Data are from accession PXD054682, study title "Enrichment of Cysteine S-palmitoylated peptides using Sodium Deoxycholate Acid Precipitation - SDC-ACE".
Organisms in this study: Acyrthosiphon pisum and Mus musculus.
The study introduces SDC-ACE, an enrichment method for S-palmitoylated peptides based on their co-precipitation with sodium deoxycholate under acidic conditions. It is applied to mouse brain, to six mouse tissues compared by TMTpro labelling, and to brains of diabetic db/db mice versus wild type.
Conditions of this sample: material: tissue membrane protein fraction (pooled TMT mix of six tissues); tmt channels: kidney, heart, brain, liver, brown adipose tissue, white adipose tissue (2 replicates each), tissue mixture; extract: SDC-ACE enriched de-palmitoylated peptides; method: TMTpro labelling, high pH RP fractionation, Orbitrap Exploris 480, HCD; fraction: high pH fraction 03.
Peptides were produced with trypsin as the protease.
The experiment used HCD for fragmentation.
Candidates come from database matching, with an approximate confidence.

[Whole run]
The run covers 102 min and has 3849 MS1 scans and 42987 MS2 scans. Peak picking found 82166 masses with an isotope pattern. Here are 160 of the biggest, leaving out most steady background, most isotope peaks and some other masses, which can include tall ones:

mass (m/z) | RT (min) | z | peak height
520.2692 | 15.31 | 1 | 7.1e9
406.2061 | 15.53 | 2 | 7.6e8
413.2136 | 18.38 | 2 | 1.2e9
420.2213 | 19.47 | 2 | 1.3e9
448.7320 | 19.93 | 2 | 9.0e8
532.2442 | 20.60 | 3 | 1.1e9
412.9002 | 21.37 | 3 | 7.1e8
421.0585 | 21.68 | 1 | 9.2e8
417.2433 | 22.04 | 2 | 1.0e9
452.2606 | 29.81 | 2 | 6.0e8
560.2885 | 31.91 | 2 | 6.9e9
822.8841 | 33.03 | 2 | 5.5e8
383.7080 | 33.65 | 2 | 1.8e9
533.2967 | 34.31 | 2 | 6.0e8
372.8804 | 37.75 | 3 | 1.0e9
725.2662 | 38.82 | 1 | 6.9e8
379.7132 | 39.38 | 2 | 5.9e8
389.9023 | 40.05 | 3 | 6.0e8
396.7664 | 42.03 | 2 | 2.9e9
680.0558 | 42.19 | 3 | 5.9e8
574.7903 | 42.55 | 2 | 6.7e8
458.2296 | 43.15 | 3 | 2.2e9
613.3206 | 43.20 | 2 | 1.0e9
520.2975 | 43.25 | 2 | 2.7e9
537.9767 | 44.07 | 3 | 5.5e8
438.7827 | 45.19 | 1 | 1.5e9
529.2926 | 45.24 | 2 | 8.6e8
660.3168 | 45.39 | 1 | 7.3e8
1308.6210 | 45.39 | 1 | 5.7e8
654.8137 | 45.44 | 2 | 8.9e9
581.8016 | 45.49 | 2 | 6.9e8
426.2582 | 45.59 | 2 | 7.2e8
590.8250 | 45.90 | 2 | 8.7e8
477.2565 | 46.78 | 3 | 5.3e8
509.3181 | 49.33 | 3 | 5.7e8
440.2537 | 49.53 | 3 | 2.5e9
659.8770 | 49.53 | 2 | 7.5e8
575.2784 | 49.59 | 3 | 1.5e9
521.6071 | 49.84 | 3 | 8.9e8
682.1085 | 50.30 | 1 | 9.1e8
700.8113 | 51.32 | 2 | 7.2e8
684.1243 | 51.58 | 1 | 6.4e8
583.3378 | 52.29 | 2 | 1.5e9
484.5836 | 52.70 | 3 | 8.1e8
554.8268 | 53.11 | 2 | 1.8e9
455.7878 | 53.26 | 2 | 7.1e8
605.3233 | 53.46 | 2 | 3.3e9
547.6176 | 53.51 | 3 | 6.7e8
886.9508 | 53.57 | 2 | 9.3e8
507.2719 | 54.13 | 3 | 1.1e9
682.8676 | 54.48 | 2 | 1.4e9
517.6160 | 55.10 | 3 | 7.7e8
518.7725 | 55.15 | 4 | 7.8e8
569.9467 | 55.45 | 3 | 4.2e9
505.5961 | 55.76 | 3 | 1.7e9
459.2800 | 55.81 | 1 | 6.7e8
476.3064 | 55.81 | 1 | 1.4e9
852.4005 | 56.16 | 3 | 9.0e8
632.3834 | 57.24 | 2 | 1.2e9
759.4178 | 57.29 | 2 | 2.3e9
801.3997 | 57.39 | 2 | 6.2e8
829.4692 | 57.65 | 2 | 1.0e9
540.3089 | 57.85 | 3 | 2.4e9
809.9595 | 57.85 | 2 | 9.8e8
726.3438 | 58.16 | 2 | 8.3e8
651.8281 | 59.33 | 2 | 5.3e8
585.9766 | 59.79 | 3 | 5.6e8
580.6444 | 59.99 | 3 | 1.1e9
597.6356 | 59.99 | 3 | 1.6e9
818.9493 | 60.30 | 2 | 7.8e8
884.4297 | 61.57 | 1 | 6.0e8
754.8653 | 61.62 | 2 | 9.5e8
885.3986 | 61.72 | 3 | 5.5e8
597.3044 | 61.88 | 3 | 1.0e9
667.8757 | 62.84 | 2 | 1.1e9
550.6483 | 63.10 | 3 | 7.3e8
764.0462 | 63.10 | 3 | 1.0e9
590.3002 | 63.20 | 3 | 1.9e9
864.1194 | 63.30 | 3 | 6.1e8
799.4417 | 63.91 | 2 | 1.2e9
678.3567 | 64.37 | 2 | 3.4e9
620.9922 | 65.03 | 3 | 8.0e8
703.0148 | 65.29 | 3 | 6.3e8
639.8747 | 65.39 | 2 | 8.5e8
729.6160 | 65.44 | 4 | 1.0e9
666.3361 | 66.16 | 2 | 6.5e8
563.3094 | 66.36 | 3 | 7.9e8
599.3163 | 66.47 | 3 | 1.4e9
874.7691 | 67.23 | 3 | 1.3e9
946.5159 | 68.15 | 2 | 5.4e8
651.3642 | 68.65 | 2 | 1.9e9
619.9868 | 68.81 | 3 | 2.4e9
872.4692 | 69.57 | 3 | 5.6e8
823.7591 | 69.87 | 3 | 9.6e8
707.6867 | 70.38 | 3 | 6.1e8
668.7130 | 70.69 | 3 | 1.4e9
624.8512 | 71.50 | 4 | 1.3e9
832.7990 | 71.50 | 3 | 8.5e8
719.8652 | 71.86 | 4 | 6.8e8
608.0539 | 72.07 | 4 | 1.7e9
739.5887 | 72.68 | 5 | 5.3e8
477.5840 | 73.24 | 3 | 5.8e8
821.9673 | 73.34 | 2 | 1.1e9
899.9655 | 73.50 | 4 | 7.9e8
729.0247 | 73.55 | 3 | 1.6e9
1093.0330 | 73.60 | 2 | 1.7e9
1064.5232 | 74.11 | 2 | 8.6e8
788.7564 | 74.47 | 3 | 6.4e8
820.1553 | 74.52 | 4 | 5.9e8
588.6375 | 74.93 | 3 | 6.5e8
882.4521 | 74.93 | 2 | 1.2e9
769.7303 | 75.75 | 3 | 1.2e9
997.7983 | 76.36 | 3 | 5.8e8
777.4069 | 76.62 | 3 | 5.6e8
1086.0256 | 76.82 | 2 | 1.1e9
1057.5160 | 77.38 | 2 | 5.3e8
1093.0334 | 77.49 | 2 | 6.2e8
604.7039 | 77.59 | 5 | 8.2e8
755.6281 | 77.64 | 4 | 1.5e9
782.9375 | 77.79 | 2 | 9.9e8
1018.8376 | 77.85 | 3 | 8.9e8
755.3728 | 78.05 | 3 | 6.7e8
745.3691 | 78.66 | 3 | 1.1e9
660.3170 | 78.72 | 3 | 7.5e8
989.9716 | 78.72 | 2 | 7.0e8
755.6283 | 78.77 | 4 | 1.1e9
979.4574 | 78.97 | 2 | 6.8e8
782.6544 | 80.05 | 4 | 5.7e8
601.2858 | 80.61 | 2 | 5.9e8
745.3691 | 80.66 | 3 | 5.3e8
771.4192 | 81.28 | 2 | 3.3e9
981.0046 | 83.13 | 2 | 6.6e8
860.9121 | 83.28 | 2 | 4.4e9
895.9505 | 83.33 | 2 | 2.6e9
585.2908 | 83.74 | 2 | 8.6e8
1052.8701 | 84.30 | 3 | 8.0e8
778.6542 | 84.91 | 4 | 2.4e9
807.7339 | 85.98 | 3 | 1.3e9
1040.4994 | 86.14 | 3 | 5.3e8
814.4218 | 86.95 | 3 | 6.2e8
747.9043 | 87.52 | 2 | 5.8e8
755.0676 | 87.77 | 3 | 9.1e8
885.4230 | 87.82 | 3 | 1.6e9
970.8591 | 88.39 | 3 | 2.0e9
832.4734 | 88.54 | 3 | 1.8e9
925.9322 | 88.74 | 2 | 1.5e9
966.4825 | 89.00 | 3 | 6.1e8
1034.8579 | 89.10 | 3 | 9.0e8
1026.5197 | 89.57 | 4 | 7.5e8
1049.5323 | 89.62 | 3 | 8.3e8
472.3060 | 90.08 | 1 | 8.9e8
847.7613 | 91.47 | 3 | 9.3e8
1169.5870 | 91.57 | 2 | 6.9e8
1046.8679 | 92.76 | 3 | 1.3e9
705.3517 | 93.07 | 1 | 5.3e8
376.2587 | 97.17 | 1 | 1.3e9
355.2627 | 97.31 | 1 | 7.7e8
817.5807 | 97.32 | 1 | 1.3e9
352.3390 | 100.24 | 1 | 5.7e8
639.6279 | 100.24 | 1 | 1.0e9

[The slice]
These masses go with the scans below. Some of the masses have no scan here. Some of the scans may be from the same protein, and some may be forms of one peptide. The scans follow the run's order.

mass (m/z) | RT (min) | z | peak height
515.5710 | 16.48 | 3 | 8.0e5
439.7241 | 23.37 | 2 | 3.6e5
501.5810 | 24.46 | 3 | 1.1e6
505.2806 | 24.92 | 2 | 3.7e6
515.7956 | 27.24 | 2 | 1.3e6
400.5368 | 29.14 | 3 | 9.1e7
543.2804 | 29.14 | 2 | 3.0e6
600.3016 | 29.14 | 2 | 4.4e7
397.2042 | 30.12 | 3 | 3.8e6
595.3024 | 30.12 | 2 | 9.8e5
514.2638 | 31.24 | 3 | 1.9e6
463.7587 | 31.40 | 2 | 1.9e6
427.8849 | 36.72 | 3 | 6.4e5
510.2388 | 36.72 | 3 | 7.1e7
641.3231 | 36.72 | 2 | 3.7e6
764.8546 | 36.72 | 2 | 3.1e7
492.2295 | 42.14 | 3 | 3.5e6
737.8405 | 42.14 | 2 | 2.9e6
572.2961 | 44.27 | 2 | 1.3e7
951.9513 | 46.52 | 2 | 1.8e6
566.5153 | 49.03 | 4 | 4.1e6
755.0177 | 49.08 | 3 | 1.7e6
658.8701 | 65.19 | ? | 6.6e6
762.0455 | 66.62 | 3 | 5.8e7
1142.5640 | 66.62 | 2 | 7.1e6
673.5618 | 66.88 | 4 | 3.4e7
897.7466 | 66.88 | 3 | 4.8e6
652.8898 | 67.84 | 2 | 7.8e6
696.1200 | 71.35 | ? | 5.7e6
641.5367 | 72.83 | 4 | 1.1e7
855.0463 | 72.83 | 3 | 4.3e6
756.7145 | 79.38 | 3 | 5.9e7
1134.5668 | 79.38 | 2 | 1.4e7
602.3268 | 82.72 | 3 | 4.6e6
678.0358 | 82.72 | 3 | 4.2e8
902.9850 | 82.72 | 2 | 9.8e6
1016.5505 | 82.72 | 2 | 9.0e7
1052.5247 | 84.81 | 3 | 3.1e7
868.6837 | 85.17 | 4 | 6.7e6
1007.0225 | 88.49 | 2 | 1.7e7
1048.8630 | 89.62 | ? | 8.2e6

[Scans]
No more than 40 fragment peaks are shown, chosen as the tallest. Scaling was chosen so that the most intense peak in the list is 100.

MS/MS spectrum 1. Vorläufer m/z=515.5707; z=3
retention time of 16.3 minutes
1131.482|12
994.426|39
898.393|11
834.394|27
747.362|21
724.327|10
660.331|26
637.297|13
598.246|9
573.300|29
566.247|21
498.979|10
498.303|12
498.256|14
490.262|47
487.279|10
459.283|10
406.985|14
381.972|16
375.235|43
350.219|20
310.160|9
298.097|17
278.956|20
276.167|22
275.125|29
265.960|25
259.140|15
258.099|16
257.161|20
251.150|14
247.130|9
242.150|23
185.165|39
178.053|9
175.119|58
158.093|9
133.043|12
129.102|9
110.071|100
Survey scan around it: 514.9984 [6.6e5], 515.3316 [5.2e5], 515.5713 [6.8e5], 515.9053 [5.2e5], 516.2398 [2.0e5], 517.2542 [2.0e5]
Fragment matches:
y1: 175.119
y2: 276.167
y3: 375.235
y4: 490.262
y5: 637.297
y6: 724.327
y8: 898.393
y10^2: 598.246
b3: 350.219
b4: 487.279
y1-17: 158.093
y2-17: 259.140
y5-64: 573.300
y6-64: 660.331
y7-64: 747.362
y8-64: 834.394
y9-64: 994.426
y10-64: 1131.482
y10-64^2: 566.247
a2: 185.165
a4: 459.283
internal-HH-28: 247.130
internal-LH: 251.150
internal-HH: 275.125
internal-HC[+57.0215]: 298.097
immonium H: 110.071
immonium C(cam): 133.043
Candidates, best first:
- VLHHC[+57.0215]SSSM[+15.9949]DVTR (confidence 0.99)
From: Dedicator of cytokinesis protein 8 (Dock8, Q8C147)

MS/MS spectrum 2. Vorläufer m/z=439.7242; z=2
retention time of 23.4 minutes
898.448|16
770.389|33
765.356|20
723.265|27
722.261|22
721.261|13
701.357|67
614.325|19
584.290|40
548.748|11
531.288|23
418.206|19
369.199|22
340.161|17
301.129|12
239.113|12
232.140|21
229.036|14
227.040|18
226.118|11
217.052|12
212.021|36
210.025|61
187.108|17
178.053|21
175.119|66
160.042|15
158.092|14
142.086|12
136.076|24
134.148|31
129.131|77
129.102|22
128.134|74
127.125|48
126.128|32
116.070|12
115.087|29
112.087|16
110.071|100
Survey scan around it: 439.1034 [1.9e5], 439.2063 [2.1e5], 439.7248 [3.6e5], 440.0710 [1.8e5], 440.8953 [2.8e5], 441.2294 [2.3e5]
Fragment matches:
y1: 175.119
y3: 418.206
y4: 531.288
y6: 765.356
y1-17: 158.092
y5-64: 614.325
y6-64: 701.357
immonium R-17: 112.087
Candidates, best first:
- LSM[+15.9949]LQDR (confidence 0.80)
- ISM[+15.9949]IQDR (confidence 0.10)
Mass alone cannot separate the I and L versions.
From: Nesprin-1 (Syne1, Q6ZWR6) (or a close relative)

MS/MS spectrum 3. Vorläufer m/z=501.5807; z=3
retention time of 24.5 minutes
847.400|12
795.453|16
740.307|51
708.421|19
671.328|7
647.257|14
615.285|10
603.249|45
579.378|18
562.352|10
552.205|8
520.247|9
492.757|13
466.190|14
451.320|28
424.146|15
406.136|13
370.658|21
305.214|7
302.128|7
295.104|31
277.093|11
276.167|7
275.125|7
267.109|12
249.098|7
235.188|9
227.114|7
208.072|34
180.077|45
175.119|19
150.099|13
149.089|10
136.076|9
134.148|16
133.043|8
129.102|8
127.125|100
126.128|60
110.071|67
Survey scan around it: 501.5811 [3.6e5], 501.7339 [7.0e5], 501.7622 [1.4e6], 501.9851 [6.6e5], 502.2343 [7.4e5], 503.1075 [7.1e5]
Fragment matches:
y1: 175.119
b6: 647.257
b3-18^2: 149.089
immonium C(cam): 133.043
immonium Y: 136.076
Candidates, best first:
- RASDC[+57.0215]GPAPYRPR (confidence 0.60)
From: SH2 domain-containing protein 5 (Sh2d5, Q8JZW5), if the peptide is right

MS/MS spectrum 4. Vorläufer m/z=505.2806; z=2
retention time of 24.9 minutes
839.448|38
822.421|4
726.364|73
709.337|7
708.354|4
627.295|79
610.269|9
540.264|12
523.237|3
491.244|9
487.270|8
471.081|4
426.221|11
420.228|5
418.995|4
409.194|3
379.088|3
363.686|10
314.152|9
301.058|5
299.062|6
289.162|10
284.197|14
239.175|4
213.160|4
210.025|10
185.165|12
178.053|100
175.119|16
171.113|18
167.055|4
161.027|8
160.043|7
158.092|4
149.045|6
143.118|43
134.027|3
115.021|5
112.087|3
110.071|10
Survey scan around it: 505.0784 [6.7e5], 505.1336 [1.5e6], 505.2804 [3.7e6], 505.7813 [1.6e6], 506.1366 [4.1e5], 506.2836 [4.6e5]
Fragment matches:
y1: 175.119
y3: 289.162
y4: 426.221
y5: 540.264
y6: 627.295
y6^2: 314.152
y7: 726.364
y7^2: 363.686
y8: 839.448
y8^2: 420.228
b2: 171.113
b3: 284.197
y1-17: 158.092
y4-17: 409.194
y5-17: 523.237
y6-17: 610.269
y7-18: 708.354
y7-17: 709.337
y8-17: 822.421
a2: 143.118
internal-IV-28: 185.165
internal-IV: 213.160
immonium H: 110.071
immonium R-17: 112.087
Candidates, best first:
- GIIVSNHGGR (confidence 0.99)
From: 2-Hydroxyacid oxidase 2 (Hao2, Q9NYQ2)

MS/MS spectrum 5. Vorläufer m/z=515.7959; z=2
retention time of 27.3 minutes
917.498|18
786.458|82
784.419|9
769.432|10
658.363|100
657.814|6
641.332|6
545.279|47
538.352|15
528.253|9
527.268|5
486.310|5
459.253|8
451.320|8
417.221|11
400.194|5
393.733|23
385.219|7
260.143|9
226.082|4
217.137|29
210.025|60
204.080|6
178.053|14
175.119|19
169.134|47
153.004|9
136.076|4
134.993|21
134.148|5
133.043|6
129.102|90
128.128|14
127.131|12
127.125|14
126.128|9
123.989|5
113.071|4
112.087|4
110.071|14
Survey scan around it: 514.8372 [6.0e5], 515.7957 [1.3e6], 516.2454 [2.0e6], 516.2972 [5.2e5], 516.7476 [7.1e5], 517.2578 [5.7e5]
Fragment matches:
y1: 175.119
y3: 417.221
y4: 545.279
y5: 658.363
y6: 786.458
y6^2: 393.733
y7: 917.498
y7^2: 459.253
b4: 486.310
y3-17: 400.194
y4-18: 527.268
y4-17: 528.253
y5-17: 641.332
y6-17: 769.432
y6-17^2: 385.219
a2: 217.137
internal-MK: 260.143
immonium R-17: 112.087
Candidates, best first:
- LMKLQNQR (confidence 0.99)
From: Ferritin heavy chain (Fth1, P09528) (or a close relative)

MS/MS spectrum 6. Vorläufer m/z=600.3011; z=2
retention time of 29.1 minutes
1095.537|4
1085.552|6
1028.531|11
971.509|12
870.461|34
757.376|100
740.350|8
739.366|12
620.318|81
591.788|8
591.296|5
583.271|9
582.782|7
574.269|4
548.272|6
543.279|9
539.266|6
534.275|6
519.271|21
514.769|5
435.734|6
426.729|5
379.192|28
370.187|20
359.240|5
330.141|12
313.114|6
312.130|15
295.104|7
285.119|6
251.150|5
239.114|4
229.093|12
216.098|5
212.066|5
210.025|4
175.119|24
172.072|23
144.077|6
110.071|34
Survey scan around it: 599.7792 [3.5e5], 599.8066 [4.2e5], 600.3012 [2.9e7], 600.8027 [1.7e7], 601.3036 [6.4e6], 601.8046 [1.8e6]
Fragment matches:
y1: 175.119
y3: 359.240
y4: 519.271
y5: 620.318
y6: 757.376
y6^2: 379.192
y7: 870.461
y7^2: 435.734
y8: 971.509
y9: 1028.531
y9^2: 514.769
y10: 1085.552
y10^2: 543.279
b2: 172.072
b3: 229.093
b4: 330.141
y6-18: 739.366
y6-17: 740.350
y6-18^2: 370.187
y7-18^2: 426.729
y10-18^2: 534.275
b3-17: 212.066
b4-18: 312.130
b4-17: 313.114
a2: 144.077
precursor-18^2: 591.296
precursor-17^2: 591.788
internal-GGT: 216.098
internal-HT: 239.114
internal-LH: 251.150
immonium H: 110.071
Candidates, best first:
- NGGTLHTC[+57.0215]ALR (confidence 0.99)
From: NADPH-dependent 3-keto-steroid reductase Hsd3b4 (Hsd3b4, Q61767) (or a close relative)

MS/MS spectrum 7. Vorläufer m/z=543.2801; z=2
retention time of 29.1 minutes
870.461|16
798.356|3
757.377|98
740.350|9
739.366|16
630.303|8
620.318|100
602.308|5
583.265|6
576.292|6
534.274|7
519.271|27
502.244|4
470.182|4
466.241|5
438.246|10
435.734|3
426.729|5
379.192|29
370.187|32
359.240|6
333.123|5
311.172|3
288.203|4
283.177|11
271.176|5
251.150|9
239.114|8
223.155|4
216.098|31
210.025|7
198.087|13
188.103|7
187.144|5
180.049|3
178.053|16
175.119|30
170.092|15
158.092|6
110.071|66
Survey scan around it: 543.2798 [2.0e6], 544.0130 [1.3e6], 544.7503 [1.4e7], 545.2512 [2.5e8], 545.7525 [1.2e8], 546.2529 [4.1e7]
Compared with scan 6, the neutral mass is about 114.04 Da lighter. The two peak together, so the shorter may have broken off the longer in the ion source. The peaks in common include that scan's y1, y3, y4, y5, y6, y6^2, y7 and y7^2. Shifted by that mass: that scan's b4 to 216.098 (b3 here).
Fragment matches:
y1: 175.119
y2: 288.203
y3: 359.240
y4: 519.271
y5: 620.318
y6: 757.377
y6^2: 379.192
y7: 870.461
y7^2: 435.734
b3: 216.098
b5: 466.241
b8: 798.356
y1-17: 158.092
y2-17: 271.176
y4-17: 502.244
y5-18: 602.308
y6-18: 739.366
y6-17: 740.350
y6-18^2: 370.187
y7-18^2: 426.729
b3-18: 198.087
b4-18: 311.172
a3: 188.103
a5: 438.246
precursor-18^2: 534.274
internal-LH-28: 223.155
internal-HT: 239.114
internal-LH: 251.150
internal-TC[+57.0215]A: 333.123
internal-HTC[+57.0215]A: 470.182
immonium H: 110.071
Candidates, best first:
- GGTLHTC[+57.0215]ALR (confidence 0.99)
From: NADPH-dependent 3-keto-steroid reductase Hsd3b4 (Hsd3b4, Q61767) (or a close relative)

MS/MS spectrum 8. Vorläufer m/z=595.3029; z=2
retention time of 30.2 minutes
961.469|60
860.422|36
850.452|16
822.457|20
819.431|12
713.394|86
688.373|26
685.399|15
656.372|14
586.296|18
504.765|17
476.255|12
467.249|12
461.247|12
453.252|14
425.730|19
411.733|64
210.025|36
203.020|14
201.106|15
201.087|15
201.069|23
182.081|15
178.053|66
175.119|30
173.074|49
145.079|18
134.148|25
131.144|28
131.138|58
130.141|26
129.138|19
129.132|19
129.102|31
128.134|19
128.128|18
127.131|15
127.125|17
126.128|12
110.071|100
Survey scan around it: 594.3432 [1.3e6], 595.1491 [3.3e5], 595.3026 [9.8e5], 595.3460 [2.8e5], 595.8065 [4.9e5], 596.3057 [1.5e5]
Fragment matches:
y1: 182.081
b6: 656.372
b7: 713.394
b8: 850.452
b8^2: 425.730
b9^2: 476.255
b10^2: 504.765
b9-18^2: 467.249
a7: 685.399
a8: 822.457
precursor-18^2: 586.296
immonium H: 110.071
Candidates, best first:
- VSRELAGHTGY (confidence 0.99)
From: Guanine nucleotide-binding protein G(I)/G(S)/G(T) subunit beta-1 (Gnb1, P62874)

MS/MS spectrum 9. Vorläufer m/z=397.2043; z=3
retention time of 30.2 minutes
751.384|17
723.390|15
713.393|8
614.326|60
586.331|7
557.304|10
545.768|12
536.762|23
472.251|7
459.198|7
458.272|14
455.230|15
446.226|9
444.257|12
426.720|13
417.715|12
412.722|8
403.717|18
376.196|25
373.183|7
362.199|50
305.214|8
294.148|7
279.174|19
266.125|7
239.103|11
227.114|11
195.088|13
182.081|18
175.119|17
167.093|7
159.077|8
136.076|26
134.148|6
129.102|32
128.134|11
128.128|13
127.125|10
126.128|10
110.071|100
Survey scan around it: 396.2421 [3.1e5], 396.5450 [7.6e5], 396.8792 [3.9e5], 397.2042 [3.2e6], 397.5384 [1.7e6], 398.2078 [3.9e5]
Fragment matches:
y1: 182.081
y2: 239.103
y10^2: 545.768
b4: 472.251
b7: 713.393
y4-18: 459.198
y10-18^2: 536.762
a4: 444.257
internal-AGH: 266.125
internal-SRE: 373.183
immonium H: 110.071
immonium Y: 136.076
Candidates, best first:
- VSRELAGHTGY (confidence 0.99)
From: Guanine nucleotide-binding protein G(I)/G(S)/G(T) subunit beta-1 (Gnb1, P62874)

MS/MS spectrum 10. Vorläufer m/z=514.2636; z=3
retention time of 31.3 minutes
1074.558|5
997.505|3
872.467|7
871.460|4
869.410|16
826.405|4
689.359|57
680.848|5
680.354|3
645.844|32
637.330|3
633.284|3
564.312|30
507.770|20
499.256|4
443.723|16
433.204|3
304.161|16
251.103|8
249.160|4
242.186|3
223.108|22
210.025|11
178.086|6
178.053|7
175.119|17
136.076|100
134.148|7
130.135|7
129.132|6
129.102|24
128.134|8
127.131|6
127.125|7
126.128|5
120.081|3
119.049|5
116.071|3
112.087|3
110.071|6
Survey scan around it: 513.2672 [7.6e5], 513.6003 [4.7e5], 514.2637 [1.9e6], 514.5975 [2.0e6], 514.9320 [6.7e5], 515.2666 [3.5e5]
Fragment matches:
y1: 175.119
y2: 304.161
y3: 433.204
y5: 633.284
y7^2: 443.723
y8^2: 507.770
y9^2: 564.312
y10^2: 645.844
y11^2: 689.359
b2: 251.103
y7-17: 869.410
y8-17: 997.505
y8-17^2: 499.256
y11-18^2: 680.354
y11-17^2: 680.848
b5-18: 637.330
a2: 223.108
internal-LK: 242.186
immonium R-17: 112.087
immonium Y: 136.076
Candidates, best first:
- YSYLKPRAEEER (confidence 0.99)
From: ATP synthase F(0) complex subunit e, mitochondrial (Atp5me, Q06185)

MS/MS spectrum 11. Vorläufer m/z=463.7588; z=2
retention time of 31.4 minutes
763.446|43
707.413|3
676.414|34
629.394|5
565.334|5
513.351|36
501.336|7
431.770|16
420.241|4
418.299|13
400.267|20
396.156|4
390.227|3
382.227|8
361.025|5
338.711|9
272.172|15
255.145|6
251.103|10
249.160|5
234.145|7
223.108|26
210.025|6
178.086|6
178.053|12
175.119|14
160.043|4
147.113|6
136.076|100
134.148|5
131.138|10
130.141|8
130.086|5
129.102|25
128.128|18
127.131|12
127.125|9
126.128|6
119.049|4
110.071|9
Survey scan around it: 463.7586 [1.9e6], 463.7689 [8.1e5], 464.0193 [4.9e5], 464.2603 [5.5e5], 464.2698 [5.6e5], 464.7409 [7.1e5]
Compared with scan 10, this peptide measures about 614.27 Da lighter. Shared peaks include scan 10's b2 and y1. Shifted by that mass, divided by the ion's charge: scan 10's y10^2 to 338.711 (y5^2 here), y11^2 to 382.227 (y6^2 here).
Fragment matches:
y1: 175.119
y2: 272.172
y3: 400.267
y4: 513.351
y5: 676.414
y5^2: 338.711
y6: 763.446
y6^2: 382.227
b2: 251.103
y2-17: 255.145
b3-18: 396.156
a2: 223.108
immonium Y: 136.076
Candidates, best first:
- YSYLKPR (confidence 0.99)
From: ATP synthase F(0) complex subunit e, mitochondrial (Atp5me, Q06185)

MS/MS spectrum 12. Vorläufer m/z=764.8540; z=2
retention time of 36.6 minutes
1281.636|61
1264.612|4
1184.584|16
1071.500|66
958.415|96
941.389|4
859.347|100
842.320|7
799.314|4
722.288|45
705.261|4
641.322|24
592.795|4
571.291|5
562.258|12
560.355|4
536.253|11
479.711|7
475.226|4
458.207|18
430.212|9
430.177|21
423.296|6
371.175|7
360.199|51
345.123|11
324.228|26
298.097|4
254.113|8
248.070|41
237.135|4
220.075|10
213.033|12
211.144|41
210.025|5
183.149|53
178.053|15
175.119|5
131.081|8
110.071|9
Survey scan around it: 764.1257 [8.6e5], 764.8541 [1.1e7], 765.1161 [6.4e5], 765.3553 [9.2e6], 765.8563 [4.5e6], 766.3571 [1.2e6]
Fragment matches:
y1: 175.119
y4: 360.199
y5: 475.226
y6: 562.258
y7: 722.288
y8: 859.347
y8^2: 430.177
y9: 958.415
y9^2: 479.711
y10: 1071.500
y10^2: 536.253
y11: 1184.584
y11^2: 592.795
y12: 1281.636
y12^2: 641.322
b2: 248.070
b3: 345.123
b4: 458.207
b5: 571.291
y7-17: 705.261
y8-17: 842.320
y9-17: 941.389
y12-17: 1264.612
a2: 220.075
a4: 430.212
internal-PI-28: 183.149
internal-PI: 211.144
internal-VH: 237.135
internal-HC[+57.0215]: 298.097
internal-PII: 324.228
internal-C[+57.0215]PI: 371.175
internal-PIIV: 423.296
internal-PIIVH: 560.355
immonium H: 110.071
Candidates, best first:
- SC[+57.0215]PIIVHC[+57.0215]SDGAGR (confidence 0.99)
From: Receptor-type tyrosine-protein phosphatase N2 (Ptprn2, P80560) (or a close relative)

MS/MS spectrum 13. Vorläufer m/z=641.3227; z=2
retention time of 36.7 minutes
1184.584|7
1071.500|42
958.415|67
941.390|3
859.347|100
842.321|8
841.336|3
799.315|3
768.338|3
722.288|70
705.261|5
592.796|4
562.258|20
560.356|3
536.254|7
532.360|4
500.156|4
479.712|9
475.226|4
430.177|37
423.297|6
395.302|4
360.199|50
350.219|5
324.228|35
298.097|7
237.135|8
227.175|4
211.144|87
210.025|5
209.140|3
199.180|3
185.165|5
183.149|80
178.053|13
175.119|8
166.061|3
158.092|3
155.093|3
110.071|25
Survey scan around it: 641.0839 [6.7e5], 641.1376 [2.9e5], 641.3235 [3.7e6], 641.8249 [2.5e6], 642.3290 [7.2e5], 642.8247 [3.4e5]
Compared with scan 12, the neutral mass is about 247.06 Da lighter. The two peak together, so the shorter may have broken off the longer in the ion source. Recurring here: that scan's y8, y8^2, y9, y9^2, y10, y10^2, y11 and y11^2. Moved by the same mass: that scan's b4 to 211.144 (b2 here), b5 to 324.228 (b3 here).
Fragment matches:
y1: 175.119
y4: 360.199
y5: 475.226
y6: 562.258
y7: 722.288
y8: 859.347
y8^2: 430.177
y9: 958.415
y9^2: 479.712
y10: 1071.500
y10^2: 536.254
y11: 1184.584
y11^2: 592.796
b2: 211.144
b3: 324.228
b4: 423.297
b5: 560.356
y1-17: 158.092
y7-17: 705.261
y8-18: 841.336
y8-17: 842.321
y9-17: 941.390
a2: 183.149
a4: 395.302
a5: 532.360
internal-II-28: 199.180
internal-VH-28: 209.140
internal-II: 227.175
internal-VH: 237.135
internal-HC[+57.0215]: 298.097
internal-IVH: 350.219
internal-HC[+57.0215]SD: 500.156
immonium H: 110.071
Candidates, best first:
- PIIVHC[+57.0215]SDGAGR (confidence 0.99)
From: Receptor-type tyrosine-protein phosphatase N2 (Ptprn2, P80560) (or a close relative)

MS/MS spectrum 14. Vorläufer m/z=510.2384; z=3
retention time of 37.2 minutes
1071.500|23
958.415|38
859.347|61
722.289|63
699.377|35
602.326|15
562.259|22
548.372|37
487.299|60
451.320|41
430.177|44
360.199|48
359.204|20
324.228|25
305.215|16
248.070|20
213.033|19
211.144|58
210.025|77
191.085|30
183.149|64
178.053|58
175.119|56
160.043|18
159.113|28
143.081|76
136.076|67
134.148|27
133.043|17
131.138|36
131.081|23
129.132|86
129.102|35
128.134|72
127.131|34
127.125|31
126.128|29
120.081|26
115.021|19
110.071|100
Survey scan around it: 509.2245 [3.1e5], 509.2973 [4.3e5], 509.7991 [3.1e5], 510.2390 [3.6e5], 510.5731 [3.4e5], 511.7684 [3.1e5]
The same neutral mass as scan 12, at another charge. The peaks in common include that scan's y1, y4, y6, y7, y8, y8^2, y9 and y10.
Fragment matches:
y1: 175.119
y4: 360.199
y6: 562.259
y7: 722.289
y8: 859.347
y8^2: 430.177
y9: 958.415
y10: 1071.500
b2: 248.070
internal-PII: 324.228
immonium H: 110.071
immonium C(cam): 133.043
Candidates, best first:
- SC[+57.0215]PIIVHC[+57.0215]SDGAGR (confidence 0.99)
From: Receptor-type tyrosine-protein phosphatase N2 (Ptprn2, P80560) (or a close relative)

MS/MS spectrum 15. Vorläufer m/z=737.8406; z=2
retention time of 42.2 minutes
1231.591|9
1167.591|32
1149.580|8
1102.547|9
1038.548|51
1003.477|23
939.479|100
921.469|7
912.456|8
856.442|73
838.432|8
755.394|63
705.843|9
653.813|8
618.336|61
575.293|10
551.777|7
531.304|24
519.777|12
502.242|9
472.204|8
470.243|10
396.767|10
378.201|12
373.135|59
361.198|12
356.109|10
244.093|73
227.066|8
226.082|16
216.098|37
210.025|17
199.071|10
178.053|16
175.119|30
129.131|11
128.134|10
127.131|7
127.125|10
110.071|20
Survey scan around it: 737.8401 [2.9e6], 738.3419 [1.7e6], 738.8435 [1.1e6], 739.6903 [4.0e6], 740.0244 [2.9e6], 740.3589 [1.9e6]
Fragment matches:
y1: 175.119
y2: 361.198
y4: 531.304
y5: 618.336
y6: 755.394
y6^2: 378.201
y7: 856.442
y8: 1003.477
y8^2: 502.242
y9: 1102.547
y9^2: 551.777
y10: 1231.591
b2: 244.093
b3: 373.135
b4: 472.204
y7-18: 838.432
y8-64: 939.479
y8-64^2: 470.243
y9-64: 1038.548
y9-64^2: 519.777
y10-64: 1167.591
b2-18: 226.082
b2-17: 227.066
b3-17: 356.109
a2: 216.098
precursor-64^2: 705.843
immonium H: 110.071
Candidates, best first:
- NEEVM[+15.9949]THSGLWR (confidence 0.99)
From: Voltage-dependent calcium channel gamma-2 subunit (Cacng2, O88602) (or a close relative)

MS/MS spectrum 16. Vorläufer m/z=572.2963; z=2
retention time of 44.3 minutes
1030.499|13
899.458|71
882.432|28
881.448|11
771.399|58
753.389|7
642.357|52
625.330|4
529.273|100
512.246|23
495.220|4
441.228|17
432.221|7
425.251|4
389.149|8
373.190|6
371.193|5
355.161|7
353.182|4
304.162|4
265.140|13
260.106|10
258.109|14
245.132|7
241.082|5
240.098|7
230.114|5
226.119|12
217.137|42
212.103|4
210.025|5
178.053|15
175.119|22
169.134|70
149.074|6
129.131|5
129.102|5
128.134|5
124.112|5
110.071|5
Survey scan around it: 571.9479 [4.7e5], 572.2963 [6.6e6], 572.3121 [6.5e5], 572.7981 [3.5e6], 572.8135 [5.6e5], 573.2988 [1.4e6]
Fragment matches:
y1: 175.119
y2: 304.162
y3: 432.221
y4: 529.273
y4^2: 265.140
y5: 642.357
y6: 771.399
y7: 899.458
y8: 1030.499
b2: 245.132
b3: 373.190
y4-17: 512.246
y5-17: 625.330
y6-18: 753.389
y7-18: 881.448
y7-17: 882.432
y7-18^2: 441.228
a2: 217.137
internal-PQ: 226.119
internal-QE-28: 230.114
internal-QE-18: 240.098
internal-QE: 258.109
internal-MQ: 260.106
internal-QEL-18: 353.182
internal-PQE: 355.161
internal-QEL: 371.193
internal-MQE: 389.149
Candidates, best first:
- LMQELPQER (confidence 0.99)
From: Long-chain specific acyl-CoA dehydrogenase, mitochondrial (Acadl, P51174)

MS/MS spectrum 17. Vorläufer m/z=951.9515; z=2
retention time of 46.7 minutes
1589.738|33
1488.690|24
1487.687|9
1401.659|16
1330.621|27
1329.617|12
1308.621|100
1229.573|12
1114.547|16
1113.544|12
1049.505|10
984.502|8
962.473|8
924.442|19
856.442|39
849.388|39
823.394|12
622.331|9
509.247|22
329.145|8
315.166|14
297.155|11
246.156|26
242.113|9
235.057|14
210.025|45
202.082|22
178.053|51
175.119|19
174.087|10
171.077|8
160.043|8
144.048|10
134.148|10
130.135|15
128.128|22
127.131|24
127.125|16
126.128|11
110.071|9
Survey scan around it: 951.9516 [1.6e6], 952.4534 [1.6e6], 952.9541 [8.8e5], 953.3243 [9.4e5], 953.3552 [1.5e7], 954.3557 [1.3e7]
Fragment matches:
y1: 175.119
y4: 509.247
y5: 622.331
y7: 856.442
y8: 984.502
y9: 1113.544
y11: 1329.617
y13: 1487.687
b2: 202.082
b3: 315.166
b3-18: 297.155
a2: 174.087
immonium H: 110.071
y9 M+1: 1114.547
Candidates, best first:
- NSITSATDEQPHIGNYR (confidence 0.99)
From: Serine/threonine-protein kinase MARK1 (Mark1, Q8VHJ5)

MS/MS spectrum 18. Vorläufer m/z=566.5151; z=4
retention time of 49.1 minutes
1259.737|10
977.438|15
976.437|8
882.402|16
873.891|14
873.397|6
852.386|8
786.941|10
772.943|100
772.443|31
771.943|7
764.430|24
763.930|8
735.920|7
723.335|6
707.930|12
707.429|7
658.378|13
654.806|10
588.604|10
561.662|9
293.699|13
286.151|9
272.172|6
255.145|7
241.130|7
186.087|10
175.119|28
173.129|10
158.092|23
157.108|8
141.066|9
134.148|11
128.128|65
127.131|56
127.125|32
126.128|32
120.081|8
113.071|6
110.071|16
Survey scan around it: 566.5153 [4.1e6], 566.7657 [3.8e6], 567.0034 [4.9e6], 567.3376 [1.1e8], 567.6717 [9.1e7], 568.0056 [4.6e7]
Fragment matches:
y1: 175.119
y4^2: 293.699
y9^2: 654.806
y10^2: 723.335
y14^2: 882.402
y14^3: 588.604
b2: 186.087
y1-18: 157.108
y14-18^2: 873.397
y14-17^2: 873.891
a2: 158.092
immonium H: 110.071
immonium F: 120.081
Candidates, best first:
- NANSLGGGFHC[+57.0215]WTC[+57.0215]DVRRR (confidence 0.90)
From: Glycine amidinotransferase, mitochondrial (Gatm, Q9D964)

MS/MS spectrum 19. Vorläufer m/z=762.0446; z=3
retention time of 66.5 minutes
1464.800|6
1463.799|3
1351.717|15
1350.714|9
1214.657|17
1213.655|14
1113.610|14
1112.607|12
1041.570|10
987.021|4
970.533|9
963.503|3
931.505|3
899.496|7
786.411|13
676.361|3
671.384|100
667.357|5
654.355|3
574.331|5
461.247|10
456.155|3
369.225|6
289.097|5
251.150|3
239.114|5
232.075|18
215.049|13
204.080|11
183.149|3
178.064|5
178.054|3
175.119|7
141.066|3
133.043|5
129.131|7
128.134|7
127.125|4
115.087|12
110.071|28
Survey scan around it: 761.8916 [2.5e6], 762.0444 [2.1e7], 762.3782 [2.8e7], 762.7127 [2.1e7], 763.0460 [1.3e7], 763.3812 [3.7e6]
Fragment matches:
y1: 175.119
y5: 461.247
y6: 574.331
y7: 671.384
y8: 786.411
y9: 899.496
y10: 970.533
y11: 1041.570
y12: 1112.607
y13: 1213.655
y14: 1350.714
y15: 1463.799
b2: 232.075
y7-17: 654.355
a2: 204.080
internal-HT: 239.114
internal-IH: 251.150
internal-C[+57.0215]Q: 289.097
immonium H: 110.071
immonium C(cam): 133.043
y12 M+1: 1113.610
y13 M+1: 1214.657
y15 M+1: 1464.800
Candidates, best first:
- AC[+57.0215]QGM[+15.9949]SAVIHTAAAIDPLGAASR (confidence 0.99)
From: NADPH-dependent 3-keto-steroid reductase Hsd3b4 (Hsd3b4, Q61767) (or a close relative)

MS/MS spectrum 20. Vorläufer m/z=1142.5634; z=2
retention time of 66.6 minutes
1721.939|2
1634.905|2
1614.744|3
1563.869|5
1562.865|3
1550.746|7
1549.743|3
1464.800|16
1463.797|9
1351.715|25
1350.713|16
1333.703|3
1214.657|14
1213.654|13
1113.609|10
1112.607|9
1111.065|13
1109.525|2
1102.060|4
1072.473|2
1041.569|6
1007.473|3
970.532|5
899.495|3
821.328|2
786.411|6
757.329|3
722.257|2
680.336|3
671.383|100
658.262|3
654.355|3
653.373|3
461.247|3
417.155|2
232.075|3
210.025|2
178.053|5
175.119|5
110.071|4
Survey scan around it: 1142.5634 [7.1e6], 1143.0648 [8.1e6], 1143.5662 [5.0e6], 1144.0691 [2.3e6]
The same neutral mass as scan 19, in a different charge state and at about the same time. The peaks in common include scan 19's y8, y9, y10, y11, y12, y13, y14 and y15.
Fragment matches:
y1: 175.119
y5: 461.247
y7: 671.383
y8: 786.411
y9: 899.495
y10: 970.532
y11: 1041.569
y12: 1112.607
y13: 1213.654
y14: 1350.713
y15: 1463.797
y16: 1562.865
b2: 232.075
b4: 417.155
b7: 722.257
b8: 821.328
y7-18: 653.373
y7-17: 654.355
b7-64: 658.262
b8-64: 757.329
b10-64: 1007.473
b16-64: 1549.743
immonium H: 110.071
y12 M+1: 1113.609
y13 M+1: 1214.657
y14 M+1: 1351.715
Candidates, best first:
- AC[+57.0215]QGM[+15.9949]SAVIHTAAAIDPLGAASR (confidence 0.99)
From: NADPH-dependent 3-keto-steroid reductase Hsd3b4 (Hsd3b4, Q61767) (or a close relative)

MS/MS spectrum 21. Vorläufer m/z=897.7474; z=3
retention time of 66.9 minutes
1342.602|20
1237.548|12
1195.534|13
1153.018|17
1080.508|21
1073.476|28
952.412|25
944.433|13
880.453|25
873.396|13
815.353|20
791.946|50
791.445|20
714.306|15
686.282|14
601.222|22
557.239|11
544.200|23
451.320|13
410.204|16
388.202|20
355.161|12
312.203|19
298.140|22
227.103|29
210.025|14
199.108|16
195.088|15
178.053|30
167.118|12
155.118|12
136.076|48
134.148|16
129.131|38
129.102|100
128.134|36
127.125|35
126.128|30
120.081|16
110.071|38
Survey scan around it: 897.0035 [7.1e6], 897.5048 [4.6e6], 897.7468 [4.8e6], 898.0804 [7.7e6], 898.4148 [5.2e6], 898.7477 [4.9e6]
Fragment matches:
y5: 544.200
y6: 601.222
y7: 714.306
y8: 815.353
y9: 952.412
y10: 1080.508
y11: 1195.534
y12: 1342.602
b4: 388.202
b9: 873.396
b10: 944.433
b11: 1073.476
internal-APE: 298.140
internal-GAPE: 355.161
internal-PEAGMA: 557.239
immonium H: 110.071
immonium F: 120.081
immonium Y: 136.076
Candidates, best first:
- KMGAPEAGMAEYLFDKHTLGHGDES (confidence 0.99)
From: Ferritin heavy chain (Fth1, P09528)

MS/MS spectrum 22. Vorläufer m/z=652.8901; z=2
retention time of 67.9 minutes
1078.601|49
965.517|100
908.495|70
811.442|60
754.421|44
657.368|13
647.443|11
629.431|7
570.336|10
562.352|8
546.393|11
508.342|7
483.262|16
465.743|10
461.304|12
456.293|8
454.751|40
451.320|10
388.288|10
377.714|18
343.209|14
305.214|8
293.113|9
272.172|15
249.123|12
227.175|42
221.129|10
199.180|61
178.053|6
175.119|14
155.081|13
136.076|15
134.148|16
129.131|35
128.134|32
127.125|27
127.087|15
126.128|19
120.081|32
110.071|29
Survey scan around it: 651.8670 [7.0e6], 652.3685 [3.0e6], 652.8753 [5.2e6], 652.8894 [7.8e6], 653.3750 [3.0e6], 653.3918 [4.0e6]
Fragment matches:
y1: 175.119
y2: 272.172
y3: 343.209
y4: 456.293
y5: 570.336
y6: 657.368
y7: 754.421
y7^2: 377.714
y8: 811.442
y9: 908.495
y9^2: 454.751
y10: 965.517
y10^2: 483.262
y11: 1078.601
b2: 227.175
a2: 199.180
internal-GP-28: 127.087
internal-GP: 155.081
Candidates, best first:
- LLLGPGPSNLAPR (confidence 0.99)
From: Alanine--glyoxylate aminotransferase (Agxt, O35423)

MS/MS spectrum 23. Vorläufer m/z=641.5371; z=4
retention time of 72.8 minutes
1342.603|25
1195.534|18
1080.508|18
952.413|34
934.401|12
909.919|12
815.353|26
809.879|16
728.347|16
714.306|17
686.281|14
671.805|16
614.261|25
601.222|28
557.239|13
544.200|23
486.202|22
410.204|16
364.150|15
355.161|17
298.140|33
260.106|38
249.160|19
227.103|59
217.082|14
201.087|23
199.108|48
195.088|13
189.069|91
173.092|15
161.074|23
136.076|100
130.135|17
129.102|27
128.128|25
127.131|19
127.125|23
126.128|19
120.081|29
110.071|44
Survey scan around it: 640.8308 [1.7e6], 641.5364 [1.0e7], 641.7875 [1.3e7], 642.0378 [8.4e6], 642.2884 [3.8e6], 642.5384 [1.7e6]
Against scan 21, this peptide measures about 128.10 Da lighter. Recurring here: that scan's y5, y6, y7, y8, y9, y10, y11 and y12. Moved by the same mass: scan 21's b4 to 260.106 (b3 here).
Fragment matches:
y5: 544.200
y6: 601.222
y7: 714.306
y8: 815.353
y9: 952.413
y10: 1080.508
y11: 1195.534
y12: 1342.603
y12^2: 671.805
y13^2: 728.347
y14^2: 809.879
y16^2: 909.919
b2: 189.069
b3: 260.106
b5: 486.202
b6: 557.239
b7: 614.261
y2-18: 217.082
y9-18: 934.401
a2: 161.074
internal-EA-28: 173.092
internal-GH: 195.088
internal-PE-28: 199.108
internal-EA: 201.087
internal-PE: 227.103
internal-APE: 298.140
internal-GAPE: 355.161
internal-AEY: 364.150
immonium H: 110.071
immonium F: 120.081
immonium Y: 136.076
Candidates, best first:
- MGAPEAGMAEYLFDKHTLGHGDES (confidence 0.99)
From: Ferritin heavy chain (Fth1, P09528)

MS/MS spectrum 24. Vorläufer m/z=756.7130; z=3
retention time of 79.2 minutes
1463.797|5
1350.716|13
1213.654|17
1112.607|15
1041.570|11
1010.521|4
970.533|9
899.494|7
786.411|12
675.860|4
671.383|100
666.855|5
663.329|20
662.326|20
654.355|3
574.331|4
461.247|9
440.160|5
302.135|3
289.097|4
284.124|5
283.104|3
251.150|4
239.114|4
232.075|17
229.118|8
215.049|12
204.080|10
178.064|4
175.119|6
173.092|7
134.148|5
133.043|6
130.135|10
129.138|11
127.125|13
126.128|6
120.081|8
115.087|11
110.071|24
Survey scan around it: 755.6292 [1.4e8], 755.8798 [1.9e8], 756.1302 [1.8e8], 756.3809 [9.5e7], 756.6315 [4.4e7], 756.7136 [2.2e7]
Compared with scan 19, this peptide measures about 15.99 Da lighter. Shared peaks include scan 19's y8, y9, y10, y11, y12, y13, y14 and y15.
Fragment matches:
y1: 175.119
y5: 461.247
y6: 574.331
y7: 671.383
y8: 786.411
y9: 899.494
y10: 970.533
y11: 1041.570
y12: 1112.607
y13: 1213.654
y14: 1350.716
y14^2: 675.860
y15: 1463.797
b2: 232.075
y7-17: 654.355
y14-18^2: 666.855
y21-17^2: 1010.521
a2: 204.080
internal-TA: 173.092
internal-ID: 229.118
internal-HT: 239.114
internal-IH: 251.150
internal-C[+57.0215]Q: 289.097
immonium H: 110.071
immonium C(cam): 133.043
Candidates, best first:
- AC[+57.0215]QGMSAVIHTAAAIDPLGAASR (confidence 0.99)
From: NADPH-dependent 3-keto-steroid reductase Hsd3b4 (Hsd3b4, Q61767) (or a close relative)

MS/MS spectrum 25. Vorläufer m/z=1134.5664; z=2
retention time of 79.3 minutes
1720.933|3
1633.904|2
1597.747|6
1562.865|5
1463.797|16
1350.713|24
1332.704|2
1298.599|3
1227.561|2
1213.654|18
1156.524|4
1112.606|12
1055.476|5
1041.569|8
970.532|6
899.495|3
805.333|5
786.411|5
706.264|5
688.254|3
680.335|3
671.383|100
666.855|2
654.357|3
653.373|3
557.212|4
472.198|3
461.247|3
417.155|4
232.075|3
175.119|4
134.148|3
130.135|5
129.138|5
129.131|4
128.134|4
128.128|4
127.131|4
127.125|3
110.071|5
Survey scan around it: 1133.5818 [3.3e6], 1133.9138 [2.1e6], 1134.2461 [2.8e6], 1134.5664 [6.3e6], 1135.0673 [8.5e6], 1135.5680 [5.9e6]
Same neutral mass as scan 24, at another charge and at about the same time. The peaks in common include that scan's y8, y9, y10, y11, y12, y13, y14 and y15.
Fragment matches:
y1: 175.119
y5: 461.247
y7: 671.383
y8: 786.411
y9: 899.495
y10: 970.532
y11: 1041.569
y12: 1112.606
y13: 1213.654
y14: 1350.713
y15: 1463.797
y16: 1562.865
y17: 1633.904
y18: 1720.933
b2: 232.075
b4: 417.155
b7: 706.264
b8: 805.333
b10: 1055.476
b11: 1156.524
b12: 1227.561
b13: 1298.599
b16: 1597.747
y7-18: 653.373
y7-17: 654.357
y14-18: 1332.704
y14-18^2: 666.855
b7-18: 688.254
immonium H: 110.071
Candidates, best first:
- AC[+57.0215]QGMSAVIHTAAAIDPLGAASR (confidence 0.99)
From: NADPH-dependent 3-keto-steroid reductase Hsd3b4 (Hsd3b4, Q61767) (or a close relative)

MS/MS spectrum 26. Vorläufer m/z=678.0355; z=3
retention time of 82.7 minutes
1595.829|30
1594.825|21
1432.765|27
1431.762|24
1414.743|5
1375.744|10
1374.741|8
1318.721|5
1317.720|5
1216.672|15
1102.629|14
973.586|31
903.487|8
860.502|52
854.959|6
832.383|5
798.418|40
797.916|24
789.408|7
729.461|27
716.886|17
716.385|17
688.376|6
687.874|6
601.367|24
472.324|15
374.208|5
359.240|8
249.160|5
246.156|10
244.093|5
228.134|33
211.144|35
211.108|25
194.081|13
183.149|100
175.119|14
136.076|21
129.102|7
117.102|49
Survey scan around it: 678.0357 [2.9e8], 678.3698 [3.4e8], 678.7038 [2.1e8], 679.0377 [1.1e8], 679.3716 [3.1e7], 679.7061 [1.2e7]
Fragment matches:
y1: 175.119
y2: 246.156
y3: 359.240
y4: 472.324
y5: 601.367
y6: 729.461
y7: 860.502
y8: 973.586
y9: 1102.629
y10: 1216.672
y11: 1317.720
y12: 1374.741
y12^2: 687.874
y13: 1431.762
y13^2: 716.385
y14: 1594.825
y14^2: 797.916
b2: 228.134
y13-17: 1414.743
y14-17^2: 789.408
b2-17: 211.108
b8-18: 798.418
internal-PI-28: 183.149
internal-PI: 211.144
internal-NE: 244.093
internal-PIY: 374.208
immonium Y: 136.076
y12^2 M+1: 688.376
y13^2 M+1: 716.886
y11 M+1: 1318.721
y12 M+1: 1375.744
y13 M+1: 1432.765
y14 M+1: 1595.829
Candidates, best first:
- VQPIYGGTNEIMKELIAR (confidence 0.99)
From: Long-chain specific acyl-CoA dehydrogenase, mitochondrial (Acadl, P51174)

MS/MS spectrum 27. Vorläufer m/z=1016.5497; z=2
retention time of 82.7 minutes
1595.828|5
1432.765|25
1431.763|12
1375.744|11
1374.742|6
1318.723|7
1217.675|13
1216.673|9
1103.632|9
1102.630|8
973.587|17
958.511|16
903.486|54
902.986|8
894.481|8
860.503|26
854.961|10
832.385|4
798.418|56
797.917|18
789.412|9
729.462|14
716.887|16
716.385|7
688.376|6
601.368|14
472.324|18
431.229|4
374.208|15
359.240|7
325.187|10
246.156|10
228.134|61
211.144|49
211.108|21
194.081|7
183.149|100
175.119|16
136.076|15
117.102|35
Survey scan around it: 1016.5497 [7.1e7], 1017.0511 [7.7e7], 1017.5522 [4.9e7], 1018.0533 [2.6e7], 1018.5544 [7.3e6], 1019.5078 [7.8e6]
The same neutral mass as scan 26, at another charge and at about the same time. Recurring here: that scan's y7, y8, y9, y10, y12, y13, y13^2 and y14^2.
Fragment matches:
y1: 175.119
y2: 246.156
y3: 359.240
y4: 472.324
y5: 601.368
y6: 729.462
y7: 860.503
y8: 973.587
y9: 1102.630
y10: 1216.673
y12: 1374.742
y13: 1431.763
y13^2: 716.385
y14^2: 797.917
y16^2: 902.986
b2: 228.134
b3: 325.187
y17-17^2: 958.511
b2-17: 211.108
b8-18: 798.418
internal-PI-28: 183.149
internal-PI: 211.144
internal-PIY: 374.208
internal-PIYG: 431.229
immonium Y: 136.076
y9 M+1: 1103.632
y10 M+1: 1217.675
Candidates, best first:
- VQPIYGGTNEIMKELIAR (confidence 0.99)
From: Long-chain specific acyl-CoA dehydrogenase, mitochondrial (Acadl, P51174)

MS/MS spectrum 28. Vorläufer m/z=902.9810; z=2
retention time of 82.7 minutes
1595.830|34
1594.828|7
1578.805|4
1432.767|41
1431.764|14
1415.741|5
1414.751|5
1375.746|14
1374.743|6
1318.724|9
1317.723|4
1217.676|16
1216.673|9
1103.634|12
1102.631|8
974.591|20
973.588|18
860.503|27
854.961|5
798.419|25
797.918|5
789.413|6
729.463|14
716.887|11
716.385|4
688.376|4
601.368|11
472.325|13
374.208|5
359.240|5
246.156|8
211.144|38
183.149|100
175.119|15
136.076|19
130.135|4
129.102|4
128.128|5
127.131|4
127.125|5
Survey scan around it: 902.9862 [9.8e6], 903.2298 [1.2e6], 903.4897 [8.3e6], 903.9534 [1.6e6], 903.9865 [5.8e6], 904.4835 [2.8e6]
Compared with scan 26, this peptide measures about 227.14 Da lighter. The two peak together, so the shorter may have broken off the longer in the ion source. Recurring here: scan 26's y9, y10, y11, y12, y13, y13^2, y14 and y14^2.
Fragment matches:
y1: 175.119
y2: 246.156
y3: 359.240
y4: 472.325
y5: 601.368
y6: 729.463
y7: 860.503
y8: 973.588
y9: 1102.631
y10: 1216.673
y11: 1317.723
y12: 1374.743
y13: 1431.764
y13^2: 716.385
y14: 1594.828
y14^2: 797.918
b2: 211.144
b3: 374.208
a2: 183.149
immonium Y: 136.076
y8 M+1: 974.591
Candidates, best first:
- PIYGGTNEIMKELIAR (confidence 0.90)
From: Long-chain specific acyl-CoA dehydrogenase, mitochondrial (Acadl, P51174)

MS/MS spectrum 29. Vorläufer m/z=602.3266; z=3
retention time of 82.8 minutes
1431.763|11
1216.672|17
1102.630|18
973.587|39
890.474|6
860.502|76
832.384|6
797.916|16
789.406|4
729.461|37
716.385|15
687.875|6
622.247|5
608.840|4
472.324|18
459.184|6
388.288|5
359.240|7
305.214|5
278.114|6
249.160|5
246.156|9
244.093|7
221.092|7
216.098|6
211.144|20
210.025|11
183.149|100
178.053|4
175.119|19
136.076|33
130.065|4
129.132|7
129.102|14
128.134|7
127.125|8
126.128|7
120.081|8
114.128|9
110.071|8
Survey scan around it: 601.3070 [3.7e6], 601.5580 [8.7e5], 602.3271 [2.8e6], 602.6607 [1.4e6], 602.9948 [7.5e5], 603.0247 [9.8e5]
Same neutral mass as scan 28, at another charge and at about the same time. Recurring here: scan 28's y6, y7, y8, y9, y10, y13, y13^2 and y14^2.
Fragment matches:
y1: 175.119
y2: 246.156
y3: 359.240
y4: 472.324
y6: 729.461
y7: 860.502
y8: 973.587
y9: 1102.630
y10: 1216.672
y10^2: 608.840
y12^2: 687.875
y13: 1431.763
y13^2: 716.385
y14^2: 797.916
b2: 211.144
b8: 832.384
y14-17^2: 789.406
a2: 183.149
internal-TN: 216.098
internal-YG: 221.092
internal-NE: 244.093
internal-YGG: 278.114
immonium Y: 136.076
Candidates, best first:
- PIYGGTNEIMKELIAR (confidence 0.99)
From: Long-chain specific acyl-CoA dehydrogenase, mitochondrial (Acadl, P51174)

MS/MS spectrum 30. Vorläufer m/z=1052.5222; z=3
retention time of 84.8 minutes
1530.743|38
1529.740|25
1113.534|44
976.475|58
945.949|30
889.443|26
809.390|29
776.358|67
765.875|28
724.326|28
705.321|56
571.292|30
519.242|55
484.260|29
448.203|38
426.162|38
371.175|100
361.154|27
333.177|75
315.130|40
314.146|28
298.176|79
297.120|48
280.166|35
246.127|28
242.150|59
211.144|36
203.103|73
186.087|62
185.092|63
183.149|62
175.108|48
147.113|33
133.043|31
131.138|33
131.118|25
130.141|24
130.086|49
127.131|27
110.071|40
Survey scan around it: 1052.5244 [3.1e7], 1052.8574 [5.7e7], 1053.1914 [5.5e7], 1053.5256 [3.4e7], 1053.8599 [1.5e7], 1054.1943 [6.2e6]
Fragment matches:
y1: 147.113
y3: 333.177
y4: 448.203
y5: 519.242
y6: 705.321
y7: 776.358
y8: 889.443
y9: 976.475
y10: 1113.534
y14: 1529.740
b2: 203.103
y1-17: 130.086
b2-18: 185.092
b3-18: 298.176
a2: 175.108
internal-PI-28: 183.149
internal-QG: 186.087
internal-PI: 211.144
internal-IQ: 242.150
internal-GQE-18: 297.120
internal-QGQ: 314.146
internal-GQE: 315.130
internal-C[+57.0215]IS: 361.154
internal-PIC[+57.0215]: 371.175
internal-PIC[+57.0215]I: 484.260
internal-PIC[+57.0215]IS: 571.292
immonium H: 110.071
immonium C(cam): 133.043
y14 M+1: 1530.743
Candidates, best first:
- TTIQGQEINAPIC[+57.0215]ISPTAFHSIAWADGEK (confidence 0.90)
From: 2-Hydroxyacid oxidase 2 (Hao2, Q9NYQ2)

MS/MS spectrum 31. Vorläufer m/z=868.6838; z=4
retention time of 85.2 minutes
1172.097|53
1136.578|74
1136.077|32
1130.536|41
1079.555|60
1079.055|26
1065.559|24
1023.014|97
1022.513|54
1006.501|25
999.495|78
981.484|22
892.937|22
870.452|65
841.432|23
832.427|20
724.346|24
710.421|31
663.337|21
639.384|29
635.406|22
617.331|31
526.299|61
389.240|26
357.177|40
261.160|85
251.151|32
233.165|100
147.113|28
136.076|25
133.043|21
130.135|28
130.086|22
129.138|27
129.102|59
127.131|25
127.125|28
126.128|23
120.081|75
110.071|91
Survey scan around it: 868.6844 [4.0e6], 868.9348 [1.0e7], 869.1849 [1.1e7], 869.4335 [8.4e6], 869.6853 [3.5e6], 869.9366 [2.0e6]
Fragment matches:
y1: 147.113
y3: 389.240
y4: 526.299
y5: 639.384
y6: 710.421
y7: 870.452
y8: 999.495
y9: 1130.536
b2: 261.160
b5: 617.331
b17^2: 1022.513
b18^2: 1079.055
b19^2: 1136.077
y1-18: 129.102
y1-17: 130.086
y8-18: 981.484
a2: 233.165
internal-LH: 251.151
internal-LQD: 357.177
immonium H: 110.071
immonium F: 120.081
immonium C(cam): 133.043
b17^2 M+1: 1023.014
b18^2 M+1: 1079.555
b19^2 M+1: 1136.578
Candidates, best first:
- IFLQDIKKPDRDDWESGLNAMEC[+57.0215]ALHLEK (confidence 0.90)
From: Ferritin heavy chain (Fth1, P09528)

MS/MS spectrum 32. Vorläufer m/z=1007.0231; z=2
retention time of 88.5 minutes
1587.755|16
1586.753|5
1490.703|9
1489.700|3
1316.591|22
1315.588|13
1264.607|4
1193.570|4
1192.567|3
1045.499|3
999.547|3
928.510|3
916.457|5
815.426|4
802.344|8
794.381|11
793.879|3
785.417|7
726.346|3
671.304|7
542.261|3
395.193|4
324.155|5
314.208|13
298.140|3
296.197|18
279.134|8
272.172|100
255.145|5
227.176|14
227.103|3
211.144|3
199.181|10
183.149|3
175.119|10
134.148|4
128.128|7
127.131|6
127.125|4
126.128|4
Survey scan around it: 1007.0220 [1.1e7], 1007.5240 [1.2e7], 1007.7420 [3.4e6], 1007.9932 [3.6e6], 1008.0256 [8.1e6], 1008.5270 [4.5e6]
Fragment matches:
y1: 175.119
y2: 272.172
y7: 785.417
y8: 916.457
y9: 1045.499
y10: 1192.567
y13: 1489.700
y14: 1586.753
y14^2: 793.879
b2: 227.176
b3: 314.208
y2-17: 255.145
b3-18: 296.197
a2: 199.181
internal-LP-28: 183.149
internal-LP: 211.144
internal-PE: 227.103
internal-PEA: 298.140
internal-PPE: 324.155
internal-PPEA: 395.193
internal-PPEAF: 542.261
internal-PPEAFE: 671.304
y10 M+1: 1193.570
Candidates, best first:
- LLSLPPEAFEMPLTSDPR (confidence 0.99)
From: Hormone-sensitive lipase (Lipe, P54310)

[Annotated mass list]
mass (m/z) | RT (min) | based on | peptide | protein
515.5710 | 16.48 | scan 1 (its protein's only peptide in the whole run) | VLHHC[+57.0215]SSSM[+15.9949]DVTR | Dock8 (rests on one peptide)
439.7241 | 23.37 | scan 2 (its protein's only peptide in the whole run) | LSM[+15.9949]LQDR (I or L uncertain) | Syne1 (or a close relative) (rests on one peptide)
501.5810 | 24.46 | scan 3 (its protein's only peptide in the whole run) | RASDC[+57.0215]GPAPYRPR (uncertain) | Sh2d5, if the peptide is right (rests on one peptide)
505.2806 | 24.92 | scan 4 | GIIVSNHGGR | Hao2
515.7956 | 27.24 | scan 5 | LMKLQNQR | Fth1 (or a close relative)
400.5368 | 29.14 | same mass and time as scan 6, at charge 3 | NGGTLHTC[+57.0215]ALR | Hsd3b4 (or a close relative)
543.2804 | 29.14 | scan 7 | GGTLHTC[+57.0215]ALR | Hsd3b4 (or a close relative)
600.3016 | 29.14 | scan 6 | NGGTLHTC[+57.0215]ALR | Hsd3b4 (or a close relative)
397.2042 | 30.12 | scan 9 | VSRELAGHTGY | Gnb1
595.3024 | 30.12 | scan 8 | VSRELAGHTGY | Gnb1
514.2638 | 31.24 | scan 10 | YSYLKPRAEEER | Atp5me
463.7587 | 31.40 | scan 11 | YSYLKPR | Atp5me
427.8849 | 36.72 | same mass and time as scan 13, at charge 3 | PIIVHC[+57.0215]SDGAGR | Ptprn2 (or a close relative)
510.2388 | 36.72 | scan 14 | SC[+57.0215]PIIVHC[+57.0215]SDGAGR | Ptprn2 (or a close relative)
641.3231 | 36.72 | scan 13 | PIIVHC[+57.0215]SDGAGR | Ptprn2 (or a close relative)
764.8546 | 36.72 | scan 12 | SC[+57.0215]PIIVHC[+57.0215]SDGAGR | Ptprn2 (or a close relative)
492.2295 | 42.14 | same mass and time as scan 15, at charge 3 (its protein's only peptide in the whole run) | NEEVM[+15.9949]THSGLWR | Cacng2 (or a close relative) (rests on one peptide)
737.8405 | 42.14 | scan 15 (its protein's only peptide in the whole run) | NEEVM[+15.9949]THSGLWR | Cacng2 (or a close relative) (rests on one peptide)
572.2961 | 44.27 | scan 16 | LMQELPQER | Acadl
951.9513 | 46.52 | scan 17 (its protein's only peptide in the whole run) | NSITSATDEQPHIGNYR | Mark1 (rests on one peptide)
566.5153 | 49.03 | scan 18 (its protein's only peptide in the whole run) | NANSLGGGFHC[+57.0215]WTC[+57.0215]DVRRR | Gatm (rests on one peptide)
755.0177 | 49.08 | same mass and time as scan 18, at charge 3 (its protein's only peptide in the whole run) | NANSLGGGFHC[+57.0215]WTC[+57.0215]DVRRR | Gatm (rests on one peptide)
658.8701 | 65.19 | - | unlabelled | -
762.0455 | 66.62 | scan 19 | AC[+57.0215]QGM[+15.9949]SAVIHTAAAIDPLGAASR | Hsd3b4 (or a close relative)
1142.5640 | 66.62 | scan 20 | AC[+57.0215]QGM[+15.9949]SAVIHTAAAIDPLGAASR | Hsd3b4 (or a close relative)
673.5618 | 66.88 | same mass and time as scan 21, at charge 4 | KMGAPEAGMAEYLFDKHTLGHGDES | Fth1
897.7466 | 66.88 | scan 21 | KMGAPEAGMAEYLFDKHTLGHGDES | Fth1
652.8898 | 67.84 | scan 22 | LLLGPGPSNLAPR | Agxt
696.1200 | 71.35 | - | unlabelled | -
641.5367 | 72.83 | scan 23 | MGAPEAGMAEYLFDKHTLGHGDES | Fth1
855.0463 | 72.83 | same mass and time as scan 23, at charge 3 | MGAPEAGMAEYLFDKHTLGHGDES | Fth1
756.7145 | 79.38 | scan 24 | AC[+57.0215]QGMSAVIHTAAAIDPLGAASR | Hsd3b4 (or a close relative)
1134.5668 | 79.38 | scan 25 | AC[+57.0215]QGMSAVIHTAAAIDPLGAASR | Hsd3b4 (or a close relative)
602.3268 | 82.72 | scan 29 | PIYGGTNEIMKELIAR | Acadl
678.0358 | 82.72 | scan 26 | VQPIYGGTNEIMKELIAR | Acadl
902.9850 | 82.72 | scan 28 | PIYGGTNEIMKELIAR | Acadl
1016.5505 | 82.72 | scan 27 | VQPIYGGTNEIMKELIAR | Acadl
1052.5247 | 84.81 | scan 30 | TTIQGQEINAPIC[+57.0215]ISPTAFHSIAWADGEK | Hao2
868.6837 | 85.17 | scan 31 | IFLQDIKKPDRDDWESGLNAMEC[+57.0215]ALHLEK | Fth1
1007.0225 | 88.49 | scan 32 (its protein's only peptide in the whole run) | LLSLPPEAFEMPLTSDPR | Lipe (rests on one peptide)
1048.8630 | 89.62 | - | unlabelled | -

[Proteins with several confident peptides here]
- Scans 4 and 30: 2 peptides of 2-Hydroxyacid oxidase 2 (Hao2, Q9NYQ2). These scans cover residues 62-90 and 242-251 of its 353 residues.
- Scans 5, 21, 23 and 31: 4 peptides of Ferritin heavy chain (Fth1, P09528). These scans cover residues 70-77, 81-109 and 158-182 of its 182 residues. 1 of the peptides could also come from a close relative.
- Scans 6, 7, 19, 20, 24 and 25: 3 peptides of NADPH-dependent 3-keto-steroid reductase Hsd3b4 (Hsd3b4, Q61767). These scans cover residues 72-94 and 176-186 of its 373 residues. Each could also come from a close relative.
- Scans 10 and 11: 2 peptides of ATP synthase F(0) complex subunit e, mitochondrial (Atp5me, Q06185). These scans cover residues 30-41 of its 71 residues.
- Scans 12, 13 and 14: 2 peptides of Receptor-type tyrosine-protein phosphatase N2 (Ptprn2, P80560). These scans cover residues 924-937 of its 1001 residues. Each could also come from a close relative.
- Scans 16, 26, 27, 28 and 29: 3 peptides of Long-chain specific acyl-CoA dehydrogenase, mitochondrial (Acadl, P51174). These scans cover residues 284-292 and 407-424 of its 430 residues.